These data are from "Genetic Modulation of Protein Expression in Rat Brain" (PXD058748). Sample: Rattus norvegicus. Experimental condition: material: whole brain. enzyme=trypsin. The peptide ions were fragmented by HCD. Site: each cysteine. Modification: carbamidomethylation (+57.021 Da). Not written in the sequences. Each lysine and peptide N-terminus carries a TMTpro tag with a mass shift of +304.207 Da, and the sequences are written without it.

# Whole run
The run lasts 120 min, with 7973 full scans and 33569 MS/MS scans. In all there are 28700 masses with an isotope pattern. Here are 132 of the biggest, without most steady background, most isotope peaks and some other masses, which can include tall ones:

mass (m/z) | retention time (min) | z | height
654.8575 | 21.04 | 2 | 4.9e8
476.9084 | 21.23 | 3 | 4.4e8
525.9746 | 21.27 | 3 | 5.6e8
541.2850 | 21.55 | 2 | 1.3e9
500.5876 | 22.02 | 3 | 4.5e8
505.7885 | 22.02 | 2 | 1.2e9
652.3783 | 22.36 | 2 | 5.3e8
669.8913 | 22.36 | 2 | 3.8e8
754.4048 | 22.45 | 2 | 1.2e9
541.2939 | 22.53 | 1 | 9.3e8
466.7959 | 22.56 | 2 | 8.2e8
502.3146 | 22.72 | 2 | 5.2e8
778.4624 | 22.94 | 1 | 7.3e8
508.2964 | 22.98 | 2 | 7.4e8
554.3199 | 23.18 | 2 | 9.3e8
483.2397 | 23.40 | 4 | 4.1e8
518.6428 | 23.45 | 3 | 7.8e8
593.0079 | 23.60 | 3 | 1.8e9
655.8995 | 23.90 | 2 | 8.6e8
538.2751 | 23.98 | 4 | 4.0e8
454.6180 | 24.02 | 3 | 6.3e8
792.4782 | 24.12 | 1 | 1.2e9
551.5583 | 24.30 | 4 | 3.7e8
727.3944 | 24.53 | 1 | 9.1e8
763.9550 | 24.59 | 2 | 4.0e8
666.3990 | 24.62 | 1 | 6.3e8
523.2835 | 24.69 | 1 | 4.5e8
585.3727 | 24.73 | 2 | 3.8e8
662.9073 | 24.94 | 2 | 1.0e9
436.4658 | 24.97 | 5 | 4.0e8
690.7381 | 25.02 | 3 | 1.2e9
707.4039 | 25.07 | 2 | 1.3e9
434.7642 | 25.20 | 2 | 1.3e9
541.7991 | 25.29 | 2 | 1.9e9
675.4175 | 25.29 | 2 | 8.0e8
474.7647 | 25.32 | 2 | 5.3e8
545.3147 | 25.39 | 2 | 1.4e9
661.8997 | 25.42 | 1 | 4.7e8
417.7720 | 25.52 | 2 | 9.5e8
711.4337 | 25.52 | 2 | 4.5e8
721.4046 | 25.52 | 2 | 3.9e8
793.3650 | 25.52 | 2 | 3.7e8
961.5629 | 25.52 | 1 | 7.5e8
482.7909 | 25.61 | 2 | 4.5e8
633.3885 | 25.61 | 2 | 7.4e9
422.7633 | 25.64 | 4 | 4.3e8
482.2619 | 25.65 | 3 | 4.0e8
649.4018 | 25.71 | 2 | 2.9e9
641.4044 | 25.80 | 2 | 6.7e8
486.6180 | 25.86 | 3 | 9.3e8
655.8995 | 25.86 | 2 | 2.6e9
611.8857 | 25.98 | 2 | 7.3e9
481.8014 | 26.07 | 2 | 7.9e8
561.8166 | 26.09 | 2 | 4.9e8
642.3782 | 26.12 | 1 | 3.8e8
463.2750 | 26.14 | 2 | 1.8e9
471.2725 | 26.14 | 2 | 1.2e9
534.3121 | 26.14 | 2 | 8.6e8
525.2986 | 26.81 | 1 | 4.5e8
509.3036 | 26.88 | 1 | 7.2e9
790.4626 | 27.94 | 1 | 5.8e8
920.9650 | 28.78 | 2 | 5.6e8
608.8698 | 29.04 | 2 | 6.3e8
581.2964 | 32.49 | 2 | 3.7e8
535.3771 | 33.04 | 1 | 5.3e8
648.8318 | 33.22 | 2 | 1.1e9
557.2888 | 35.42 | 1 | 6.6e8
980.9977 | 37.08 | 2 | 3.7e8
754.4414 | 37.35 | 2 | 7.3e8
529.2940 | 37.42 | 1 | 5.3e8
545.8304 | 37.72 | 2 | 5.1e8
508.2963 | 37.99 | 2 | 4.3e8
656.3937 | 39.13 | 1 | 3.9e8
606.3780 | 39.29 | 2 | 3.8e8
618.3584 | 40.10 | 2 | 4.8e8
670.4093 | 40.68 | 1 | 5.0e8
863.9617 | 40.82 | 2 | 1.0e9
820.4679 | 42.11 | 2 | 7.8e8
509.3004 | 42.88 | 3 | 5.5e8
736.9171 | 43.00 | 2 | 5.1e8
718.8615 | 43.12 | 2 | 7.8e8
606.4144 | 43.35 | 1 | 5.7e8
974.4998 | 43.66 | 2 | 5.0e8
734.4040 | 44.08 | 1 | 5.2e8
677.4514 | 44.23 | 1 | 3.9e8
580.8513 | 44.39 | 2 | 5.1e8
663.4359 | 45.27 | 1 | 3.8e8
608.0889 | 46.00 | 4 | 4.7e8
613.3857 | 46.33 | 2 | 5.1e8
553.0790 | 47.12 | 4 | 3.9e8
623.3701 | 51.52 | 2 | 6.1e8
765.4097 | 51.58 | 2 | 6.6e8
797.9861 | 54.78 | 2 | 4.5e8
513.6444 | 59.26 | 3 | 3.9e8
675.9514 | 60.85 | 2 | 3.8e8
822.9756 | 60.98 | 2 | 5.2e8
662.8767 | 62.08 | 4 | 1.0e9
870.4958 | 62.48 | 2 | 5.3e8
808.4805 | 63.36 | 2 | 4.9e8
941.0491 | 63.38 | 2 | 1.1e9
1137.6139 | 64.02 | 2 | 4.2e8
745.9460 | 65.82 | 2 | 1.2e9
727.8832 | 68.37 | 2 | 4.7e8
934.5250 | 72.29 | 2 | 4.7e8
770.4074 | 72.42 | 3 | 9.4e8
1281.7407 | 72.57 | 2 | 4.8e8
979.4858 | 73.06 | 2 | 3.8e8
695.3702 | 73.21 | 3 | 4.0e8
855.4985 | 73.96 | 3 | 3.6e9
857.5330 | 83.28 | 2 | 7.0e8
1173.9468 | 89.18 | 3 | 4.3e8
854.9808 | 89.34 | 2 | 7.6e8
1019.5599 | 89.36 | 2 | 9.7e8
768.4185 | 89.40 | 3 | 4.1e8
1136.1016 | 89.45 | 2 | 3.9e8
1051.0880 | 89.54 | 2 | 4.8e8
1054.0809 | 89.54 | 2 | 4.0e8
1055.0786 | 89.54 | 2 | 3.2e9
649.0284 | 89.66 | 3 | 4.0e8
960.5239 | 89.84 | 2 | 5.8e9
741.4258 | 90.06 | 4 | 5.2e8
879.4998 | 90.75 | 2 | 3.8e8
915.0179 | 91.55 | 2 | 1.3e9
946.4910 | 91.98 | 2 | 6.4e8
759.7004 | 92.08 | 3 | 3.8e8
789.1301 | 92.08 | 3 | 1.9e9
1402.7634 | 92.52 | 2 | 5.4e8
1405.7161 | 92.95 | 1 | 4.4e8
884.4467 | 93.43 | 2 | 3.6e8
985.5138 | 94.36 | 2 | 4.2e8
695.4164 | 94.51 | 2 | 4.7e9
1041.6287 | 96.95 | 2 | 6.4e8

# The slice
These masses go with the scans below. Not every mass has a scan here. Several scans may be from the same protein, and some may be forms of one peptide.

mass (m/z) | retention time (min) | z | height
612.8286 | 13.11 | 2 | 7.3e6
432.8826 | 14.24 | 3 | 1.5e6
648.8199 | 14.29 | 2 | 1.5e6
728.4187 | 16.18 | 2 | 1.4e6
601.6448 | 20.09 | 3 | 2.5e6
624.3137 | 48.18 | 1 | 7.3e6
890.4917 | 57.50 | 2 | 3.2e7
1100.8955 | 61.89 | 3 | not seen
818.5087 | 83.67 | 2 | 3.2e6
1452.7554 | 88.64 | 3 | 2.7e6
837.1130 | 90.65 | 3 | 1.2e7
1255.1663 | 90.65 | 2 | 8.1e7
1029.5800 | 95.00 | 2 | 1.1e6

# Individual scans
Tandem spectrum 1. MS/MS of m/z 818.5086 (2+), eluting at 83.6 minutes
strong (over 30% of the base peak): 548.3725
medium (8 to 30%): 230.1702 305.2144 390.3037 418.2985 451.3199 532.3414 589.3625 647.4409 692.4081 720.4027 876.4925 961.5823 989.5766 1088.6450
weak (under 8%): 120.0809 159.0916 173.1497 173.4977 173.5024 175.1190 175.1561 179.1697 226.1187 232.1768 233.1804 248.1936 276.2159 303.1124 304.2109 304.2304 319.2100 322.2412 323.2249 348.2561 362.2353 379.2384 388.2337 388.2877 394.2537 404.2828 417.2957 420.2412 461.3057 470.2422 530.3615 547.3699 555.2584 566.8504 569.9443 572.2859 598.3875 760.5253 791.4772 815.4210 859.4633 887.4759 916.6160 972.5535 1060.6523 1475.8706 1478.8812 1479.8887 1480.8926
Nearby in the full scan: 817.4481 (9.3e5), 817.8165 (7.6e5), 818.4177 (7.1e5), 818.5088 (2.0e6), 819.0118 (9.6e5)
Ranking:
#1 INGMVGLVPK [very strong]
Annotation: 303.11 int. NGM | 305.21 intact tag | 390.30 a1 | 418.30 b1 | 451.32 y1 | 530.36 y2-H2O | 532.34 b2 | 548.37 y2 | 589.36 b3 | 647.44 y3 | 692.41 a4 | 720.40 b4 | 760.53 y4 | 859.46 b6-NH3 | 876.49 b6 | 916.62 y6 | 961.58 a7 | 972.55 b7-NH3 | 989.58 b7 | 1060.65 a8 | 1088.65 b8

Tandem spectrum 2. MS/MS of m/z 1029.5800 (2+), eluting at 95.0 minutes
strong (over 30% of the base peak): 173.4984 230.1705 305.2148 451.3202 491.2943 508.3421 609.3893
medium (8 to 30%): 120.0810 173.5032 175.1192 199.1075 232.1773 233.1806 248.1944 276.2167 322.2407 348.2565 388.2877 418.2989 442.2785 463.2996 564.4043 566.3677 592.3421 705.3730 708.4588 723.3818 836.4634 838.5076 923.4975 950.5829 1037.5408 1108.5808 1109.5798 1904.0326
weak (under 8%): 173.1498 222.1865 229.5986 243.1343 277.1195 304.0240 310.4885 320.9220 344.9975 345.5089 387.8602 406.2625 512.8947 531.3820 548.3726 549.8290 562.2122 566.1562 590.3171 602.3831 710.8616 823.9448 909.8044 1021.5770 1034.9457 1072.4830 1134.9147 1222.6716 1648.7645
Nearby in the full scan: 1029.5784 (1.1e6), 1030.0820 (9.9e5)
Ranking:
#1 WTMLSNALEVTGK [very strong]
Annotation: 305.21 intact tag | 451.32 y1 | 463.30 a1 | 491.29 b1 | 508.34 y2 | 592.34 b2 | 609.39 y3 | 705.37 b3-H2O | 708.46 y4 | 723.38 b3 | 836.46 b4 | 923.50 b5 | 950.58 y6 | 1037.54 b6 | 1108.58 b7

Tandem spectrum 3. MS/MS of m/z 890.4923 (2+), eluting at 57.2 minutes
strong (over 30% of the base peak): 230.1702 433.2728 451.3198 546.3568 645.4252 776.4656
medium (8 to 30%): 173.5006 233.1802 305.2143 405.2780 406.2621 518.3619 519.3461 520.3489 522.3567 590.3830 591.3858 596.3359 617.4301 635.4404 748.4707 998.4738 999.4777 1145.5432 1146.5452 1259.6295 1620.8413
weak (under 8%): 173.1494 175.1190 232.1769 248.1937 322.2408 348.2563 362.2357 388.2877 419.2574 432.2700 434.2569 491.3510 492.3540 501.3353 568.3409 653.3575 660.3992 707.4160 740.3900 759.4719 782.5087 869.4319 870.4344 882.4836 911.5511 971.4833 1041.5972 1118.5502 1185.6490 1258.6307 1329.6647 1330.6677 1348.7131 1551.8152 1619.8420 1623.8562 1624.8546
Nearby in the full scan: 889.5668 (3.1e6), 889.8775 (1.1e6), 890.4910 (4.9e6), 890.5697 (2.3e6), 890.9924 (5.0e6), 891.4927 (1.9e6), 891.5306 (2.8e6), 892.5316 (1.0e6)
Ranking:
#1 QYGSEEFLAK [very strong]
Annotation: 305.21 intact tag | 405.28 a1 | 433.27 b1 | 451.32 y1 | 522.36 y2 | 568.34 a2 | 596.34 b2 | 617.43 y3-H2O | 635.44 y3 | 653.36 b3 | 740.39 b4 | 782.51 y4 | 869.43 b5 | 911.55 y5 | 998.47 b6 | 1145.54 b7 | 1146.55 b7+i | 1258.63 b8 | 1329.66 b9

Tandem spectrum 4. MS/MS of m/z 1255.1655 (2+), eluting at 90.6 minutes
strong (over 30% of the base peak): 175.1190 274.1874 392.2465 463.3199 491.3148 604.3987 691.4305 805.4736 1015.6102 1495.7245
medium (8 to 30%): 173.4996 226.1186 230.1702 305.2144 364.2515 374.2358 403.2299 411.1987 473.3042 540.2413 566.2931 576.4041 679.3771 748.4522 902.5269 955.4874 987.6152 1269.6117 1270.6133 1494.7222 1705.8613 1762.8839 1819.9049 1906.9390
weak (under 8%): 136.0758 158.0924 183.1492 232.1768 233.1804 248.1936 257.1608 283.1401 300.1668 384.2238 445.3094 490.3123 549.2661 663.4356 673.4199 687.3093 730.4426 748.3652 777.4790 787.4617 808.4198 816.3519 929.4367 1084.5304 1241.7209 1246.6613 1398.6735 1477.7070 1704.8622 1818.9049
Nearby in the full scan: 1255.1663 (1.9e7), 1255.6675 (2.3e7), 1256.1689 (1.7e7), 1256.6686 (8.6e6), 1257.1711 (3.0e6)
Ranking:
#1 SVLSGGPLPQGQEFELYEVR [very strong]
Annotation: 136.08 immonium Y | 158.09 y1-NH3 | 175.12 y1 | 226.12 int. PQ | 257.16 y2-NH3 | 274.19 y2 | 283.14 int. PQG | 305.21 intact tag | 364.25 a1 | 392.25 b1 | 403.23 y3 | 411.20 int. PQGQ | 463.32 a2 | 473.30 b2-H2O | 491.31 b2 | 540.24 int. PQGQE | 549.27 y4-NH3 | 566.29 y4 | 576.40 a3 | 604.40 b3 | 663.44 a4 | 673.42 b4-H2O | 679.38 y5 | 687.31 int. PQGQEF | 691.43 b4 | 730.44 b5-H2O | 748.45 b5 | 777.48 a6 | 787.46 b6-H2O | 805.47 b6 | 808.42 y6 | 902.53 b7 | 955.49 y7 | 987.62 a8 | 1015.61 b8 | 1084.53 y8 | 1246.66 prec-NH3^2 | 1269.61 y10 | 1270.61 y10+i | 1477.71 y12-NH3 | 1494.72 y12 | 1495.72 y12+i | 1704.86 y14 | 1818.90 y16

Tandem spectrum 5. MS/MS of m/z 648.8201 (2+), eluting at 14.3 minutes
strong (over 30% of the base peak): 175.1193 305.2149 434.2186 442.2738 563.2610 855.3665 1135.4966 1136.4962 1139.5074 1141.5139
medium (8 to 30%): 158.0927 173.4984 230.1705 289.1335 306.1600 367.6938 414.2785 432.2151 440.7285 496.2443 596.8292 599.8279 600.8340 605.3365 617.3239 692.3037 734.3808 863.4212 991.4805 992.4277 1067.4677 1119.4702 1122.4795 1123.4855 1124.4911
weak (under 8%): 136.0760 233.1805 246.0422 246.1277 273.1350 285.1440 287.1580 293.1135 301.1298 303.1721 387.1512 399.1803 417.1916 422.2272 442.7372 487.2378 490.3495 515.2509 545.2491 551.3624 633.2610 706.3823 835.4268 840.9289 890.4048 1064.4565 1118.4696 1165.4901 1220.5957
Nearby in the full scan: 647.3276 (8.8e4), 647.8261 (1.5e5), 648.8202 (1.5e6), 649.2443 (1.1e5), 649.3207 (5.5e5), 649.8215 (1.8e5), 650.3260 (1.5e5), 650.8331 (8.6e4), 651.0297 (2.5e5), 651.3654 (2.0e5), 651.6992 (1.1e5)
Ranking:
#1 HYEEQMR [very strong]
Annotation: 136.08 immonium Y | 158.09 y1-NH3 | 175.12 y1 | 289.13 y2-NH3 | 305.21 intact tag | 306.16 y2 | 387.15 int. EEQ | 414.28 a1 | 417.19 y3-NH3 | 432.22 b4^2 | 434.22 y3 | 442.27 b1 | 487.24 b5-H2O^2 | 496.24 b5^2 | 545.25 y4-H2O | 563.26 y4 | 605.34 b2 | 692.30 y5 | 706.38 a3 | 734.38 b3 | 835.43 a4 | 855.37 y6 | 863.42 b4 | 991.48 b5

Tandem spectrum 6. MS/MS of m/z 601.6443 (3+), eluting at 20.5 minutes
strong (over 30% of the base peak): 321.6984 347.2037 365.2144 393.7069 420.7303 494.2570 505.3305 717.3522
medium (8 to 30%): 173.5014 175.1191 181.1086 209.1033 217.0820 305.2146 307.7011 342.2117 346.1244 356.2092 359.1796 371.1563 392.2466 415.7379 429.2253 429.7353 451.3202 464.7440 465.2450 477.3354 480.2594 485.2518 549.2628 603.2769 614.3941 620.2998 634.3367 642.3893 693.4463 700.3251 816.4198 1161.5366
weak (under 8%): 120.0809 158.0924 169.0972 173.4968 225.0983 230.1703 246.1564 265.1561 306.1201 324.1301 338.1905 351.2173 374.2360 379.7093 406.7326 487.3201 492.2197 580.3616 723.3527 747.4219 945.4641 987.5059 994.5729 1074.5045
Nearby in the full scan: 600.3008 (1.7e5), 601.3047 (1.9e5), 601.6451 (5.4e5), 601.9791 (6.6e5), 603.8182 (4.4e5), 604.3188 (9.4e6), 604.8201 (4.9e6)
Ranking:
#1 SLHSEEVPASDTAR [very strong]
Annotation: 158.09 y1-NH3 | 169.10 int. PA | 175.12 y1 | 217.08 int. SE | 225.10 int. HS | 246.16 y2 | 305.21 intact tag | 321.70 b3^2 | 346.12 int. SEE | 347.20 y3 | 356.21 b4-H2O^2 | 359.18 y7^2 | 365.21 b4^2 | 371.16 int. PASD | 392.25 b1 | 420.73 b5-H2O^2 | 429.74 b5^2 | 477.34 a2 | 485.25 b6-H2O^2 | 487.32 b2-H2O | 494.26 b6^2 | 505.33 b2 | 549.26 y5 | 603.28 y6-NH3 | 614.39 a3 | 620.30 y6 | 642.39 b3 | 700.33 y7-NH3 | 717.35 y7 | 816.42 y8 | 945.46 y9 | 987.51 b6 | 1074.50 y10 | 1161.54 y11

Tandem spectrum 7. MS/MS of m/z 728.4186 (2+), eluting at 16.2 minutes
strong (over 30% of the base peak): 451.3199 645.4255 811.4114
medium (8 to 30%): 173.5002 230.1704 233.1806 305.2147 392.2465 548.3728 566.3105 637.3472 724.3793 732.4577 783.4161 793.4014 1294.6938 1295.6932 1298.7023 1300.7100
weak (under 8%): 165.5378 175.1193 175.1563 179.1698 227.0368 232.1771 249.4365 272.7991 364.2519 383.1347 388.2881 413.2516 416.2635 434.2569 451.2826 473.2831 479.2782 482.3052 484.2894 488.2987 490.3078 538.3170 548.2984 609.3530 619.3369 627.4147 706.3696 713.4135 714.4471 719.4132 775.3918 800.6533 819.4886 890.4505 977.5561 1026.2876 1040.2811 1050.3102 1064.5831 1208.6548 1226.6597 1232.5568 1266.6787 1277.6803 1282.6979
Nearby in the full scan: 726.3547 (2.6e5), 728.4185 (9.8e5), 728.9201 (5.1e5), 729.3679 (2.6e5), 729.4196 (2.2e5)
Ranking:
#1 SSSASSPPK [very strong]
Annotation: 305.21 intact tag | 364.25 a1 | 392.25 b1 | 451.28 a2 | 451.32 y1 | 479.28 b2 | 538.32 a3 | 548.30 b3-H2O | 548.37 y2 | 566.31 b3 | 609.35 a4 | 619.34 b4-H2O | 627.41 y3-H2O | 637.35 b4 | 645.43 y3 | 706.37 b5-H2O | 714.45 y4-H2O | 719.41 prec-H2O^2 | 724.38 b5 | 732.46 y4 | 783.42 a6 | 793.40 b6-H2O | 811.41 b6 | 819.49 y5 | 890.45 b7-H2O | 977.56 y7 | 1064.58 y8

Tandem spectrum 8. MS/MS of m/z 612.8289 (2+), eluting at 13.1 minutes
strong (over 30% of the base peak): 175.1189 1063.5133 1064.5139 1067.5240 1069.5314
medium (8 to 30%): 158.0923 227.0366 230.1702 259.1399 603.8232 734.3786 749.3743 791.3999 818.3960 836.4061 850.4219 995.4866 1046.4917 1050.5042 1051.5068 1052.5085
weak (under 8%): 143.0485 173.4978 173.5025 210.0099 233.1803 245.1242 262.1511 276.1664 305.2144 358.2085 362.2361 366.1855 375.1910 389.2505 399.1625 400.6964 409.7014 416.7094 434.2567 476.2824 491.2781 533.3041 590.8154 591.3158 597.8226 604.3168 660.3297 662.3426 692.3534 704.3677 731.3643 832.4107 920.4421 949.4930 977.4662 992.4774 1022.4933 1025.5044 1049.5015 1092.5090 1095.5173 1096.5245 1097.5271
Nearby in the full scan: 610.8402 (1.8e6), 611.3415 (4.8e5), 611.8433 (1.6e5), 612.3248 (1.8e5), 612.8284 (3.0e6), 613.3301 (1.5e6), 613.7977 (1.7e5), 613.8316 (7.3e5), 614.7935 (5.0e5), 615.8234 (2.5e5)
Ranking:
#1 ESGNGTLSR [very strong]
Annotation: 158.09 y1-NH3 | 175.12 y1 | 245.12 y2-NH3 | 262.15 y2 | 305.21 intact tag | 358.21 y3-NH3 | 434.26 b1 | 476.28 y4 | 533.30 y5 | 603.82 prec-H2O^2 | 604.32 prec-NH3^2 | 692.35 b4 | 704.37 y7 | 731.36 b5-H2O | 749.37 b5 | 791.40 y8 | 832.41 b6-H2O | 850.42 b6

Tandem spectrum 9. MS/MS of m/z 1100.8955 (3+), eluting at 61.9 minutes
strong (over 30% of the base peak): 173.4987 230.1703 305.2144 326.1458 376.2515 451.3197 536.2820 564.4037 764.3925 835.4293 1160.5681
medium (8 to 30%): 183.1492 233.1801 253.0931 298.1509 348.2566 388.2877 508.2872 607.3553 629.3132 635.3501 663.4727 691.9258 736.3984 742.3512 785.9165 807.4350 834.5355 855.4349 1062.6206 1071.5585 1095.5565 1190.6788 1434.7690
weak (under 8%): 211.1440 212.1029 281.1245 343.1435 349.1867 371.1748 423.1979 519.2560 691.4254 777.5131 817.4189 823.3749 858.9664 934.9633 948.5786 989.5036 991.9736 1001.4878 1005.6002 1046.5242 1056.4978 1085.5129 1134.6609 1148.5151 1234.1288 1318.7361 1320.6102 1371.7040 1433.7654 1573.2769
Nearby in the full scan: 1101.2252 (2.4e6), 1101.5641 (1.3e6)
Ranking:
#1 ACVEAPGGNPICSLHDQGAGGNGNVLK [very strong]
Annotation: 183.15 int. PI-CO | 211.14 int. PI | 212.10 int. NP | 253.09 int. HD | 305.21 intact tag | 326.15 int. PGGN | 348.26 a1 | 371.17 int. PIC | 376.25 b1 | 423.20 int. PGGNP | 451.32 y1 | 508.29 a2 | 536.28 b2 | 564.40 y2 | 607.36 a3 | 635.35 b3 | 663.47 y3 | 736.40 a4 | 764.39 b4 | 777.51 y4 | 785.92 y13^2 | 807.44 a5 | 817.42 b5-H2O | 834.54 y5 | 835.43 b5 | 948.58 y6 | 989.50 b7 | 991.97 b16^2 | 1005.60 y7 | 1046.52 b8 | 1062.62 y8 | 1160.57 b9 | 1190.68 y10 | 1318.74 y11 | 1433.77 y12 | 1434.77 y12+i

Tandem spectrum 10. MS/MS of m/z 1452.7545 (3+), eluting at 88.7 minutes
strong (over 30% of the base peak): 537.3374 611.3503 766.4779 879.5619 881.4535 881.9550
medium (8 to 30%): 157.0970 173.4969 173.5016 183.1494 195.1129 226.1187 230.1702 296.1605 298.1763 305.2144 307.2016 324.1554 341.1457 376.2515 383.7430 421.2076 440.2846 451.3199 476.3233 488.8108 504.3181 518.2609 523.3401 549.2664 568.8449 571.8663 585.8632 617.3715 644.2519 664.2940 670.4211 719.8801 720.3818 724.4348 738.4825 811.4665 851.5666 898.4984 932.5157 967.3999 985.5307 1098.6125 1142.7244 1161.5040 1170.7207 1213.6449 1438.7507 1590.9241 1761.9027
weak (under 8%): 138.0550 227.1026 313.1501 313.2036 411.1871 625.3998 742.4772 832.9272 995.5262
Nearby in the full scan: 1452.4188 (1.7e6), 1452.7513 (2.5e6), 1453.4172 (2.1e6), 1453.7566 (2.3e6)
Ranking:
#1 APM(+15.99)PLLPPPPPPEPQSSEDPISPPEPQDLSSSICK [strong]
Annotation: 298.18 int. PIS | 305.21 intact tag | 313.15 int. PQS | 324.16 int. PPE | 341.15 int. PQD | 376.25 b1 | 411.19 int. SPPE | 421.21 int. PPPE | 451.32 y1 | 518.26 int. PPPPE | 549.27 int. PPEPQ | 611.35 y2 | 644.25 int. PQSSED | 664.29 int. PPEPQD | 719.88 y10^2 | 720.38 y10^2+i | 724.43 y3 | 766.48 b5-CH4SO | 811.47 y4 | 832.93 y12^2 | 879.56 b6-CH4SO | 881.45 y13^2 | 881.96 y13^2+i | 898.50 y5 | 985.53 y6 | 1098.61 y7 | 1170.72 b9-CH4SO | 1213.64 y8 | 1438.75 y10 | 1590.92 b13-CH4SO | 1761.90 y13

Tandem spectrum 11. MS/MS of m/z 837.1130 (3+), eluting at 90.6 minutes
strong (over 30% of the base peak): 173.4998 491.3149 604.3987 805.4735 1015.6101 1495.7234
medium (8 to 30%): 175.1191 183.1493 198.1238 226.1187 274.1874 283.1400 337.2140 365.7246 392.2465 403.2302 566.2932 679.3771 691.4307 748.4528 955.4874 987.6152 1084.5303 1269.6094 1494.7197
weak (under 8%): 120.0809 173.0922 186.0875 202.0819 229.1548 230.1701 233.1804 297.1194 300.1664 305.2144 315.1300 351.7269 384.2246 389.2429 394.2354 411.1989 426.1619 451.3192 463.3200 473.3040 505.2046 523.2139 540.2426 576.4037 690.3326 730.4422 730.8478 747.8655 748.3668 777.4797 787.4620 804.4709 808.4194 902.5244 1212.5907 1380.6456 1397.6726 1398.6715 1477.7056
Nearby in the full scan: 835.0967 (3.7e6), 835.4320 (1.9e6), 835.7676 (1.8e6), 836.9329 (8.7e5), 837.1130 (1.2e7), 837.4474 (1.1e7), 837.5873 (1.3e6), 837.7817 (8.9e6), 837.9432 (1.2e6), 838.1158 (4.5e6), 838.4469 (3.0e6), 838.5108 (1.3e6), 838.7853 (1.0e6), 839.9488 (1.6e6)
The same neutral mass as scan 4, at another charge and at about the same time. The peaks in common include scan 4's y3, y4, y5, y6, y7, y8, y10 and y12.
Ranking:
#1 SVLSGGPLPQGQEFELYEVR [very strong]
Annotation: 120.08 immonium F | 175.12 y1 | 186.09 int. QG | 198.12 int. PQ-CO | 202.08 int. SGG | 226.12 int. PQ | 274.19 y2 | 283.14 int. PQG | 297.12 int. GQE-H2O | 305.21 intact tag | 315.13 int. GQE | 392.25 b1 | 403.23 y3 | 411.20 int. PQGQ | 463.32 a2 | 473.30 b2-H2O | 491.31 b2 | 540.24 int. PQGQE | 566.29 y4 | 576.40 a3 | 604.40 b3 | 679.38 y5 | 690.33 y11-H2O^2 | 691.43 b4 | 730.44 b5-H2O | 747.87 y12^2 | 748.37 y12^2+i | 748.45 b5 | 777.48 a6 | 787.46 b6-H2O | 805.47 b6 | 808.42 y6 | 902.52 b7 | 955.49 y7 | 987.62 a8 | 1015.61 b8 | 1084.53 y8 | 1212.59 y9 | 1269.61 y10 | 1380.65 y11-NH3 | 1397.67 y11 | 1398.67 y11+i | 1477.71 y12-NH3 | 1494.72 y12 | 1495.72 y12+i

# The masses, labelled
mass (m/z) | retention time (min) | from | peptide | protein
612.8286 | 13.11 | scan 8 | ESGNGTLSR | Iqsec1
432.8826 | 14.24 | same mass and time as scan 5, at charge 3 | HYEEQMR | Tnik
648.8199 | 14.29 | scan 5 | HYEEQMR | Tnik
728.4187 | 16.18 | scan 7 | SSSASSPPK | Mecp2
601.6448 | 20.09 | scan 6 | SLHSEEVPASDTAR | Iqsec1
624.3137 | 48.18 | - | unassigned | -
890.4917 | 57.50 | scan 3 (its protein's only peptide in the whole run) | QYGSEEFLAK | Cct8 (rests on one peptide)
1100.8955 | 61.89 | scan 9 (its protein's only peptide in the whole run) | ACVEAPGGNPICSLHDQGAGGNGNVLK | Pfas (rests on one peptide)
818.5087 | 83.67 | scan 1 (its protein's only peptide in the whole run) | INGMVGLVPK | Nck1 (rests on one peptide)
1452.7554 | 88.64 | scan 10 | APM(+15.99)PLLPPPPPPEPQSSEDPISPPEPQDLSSSICK | Mecp2
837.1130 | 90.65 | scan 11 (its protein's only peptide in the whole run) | SVLSGGPLPQGQEFELYEVR | Ca8 (rests on one peptide)
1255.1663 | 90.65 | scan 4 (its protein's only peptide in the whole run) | SVLSGGPLPQGQEFELYEVR | Ca8 (rests on one peptide)
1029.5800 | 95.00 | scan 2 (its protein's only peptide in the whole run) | WTMLSNALEVTGK | A1bg (rests on one peptide)

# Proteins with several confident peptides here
- Scans 6 and 8: 2 peptides of IQ motif and SEC7 domain-containing protein 1 (Iqsec1, A0A0G2JUG7). These scans cover residues 261-274 and 895-903 of its 962 residues.
- Scans 7 and 10: 2 peptides of Methyl-CpG-binding protein 2 (Mecp2, Q00566). These scans cover residues 355-363 and 378-412 of its 492 residues.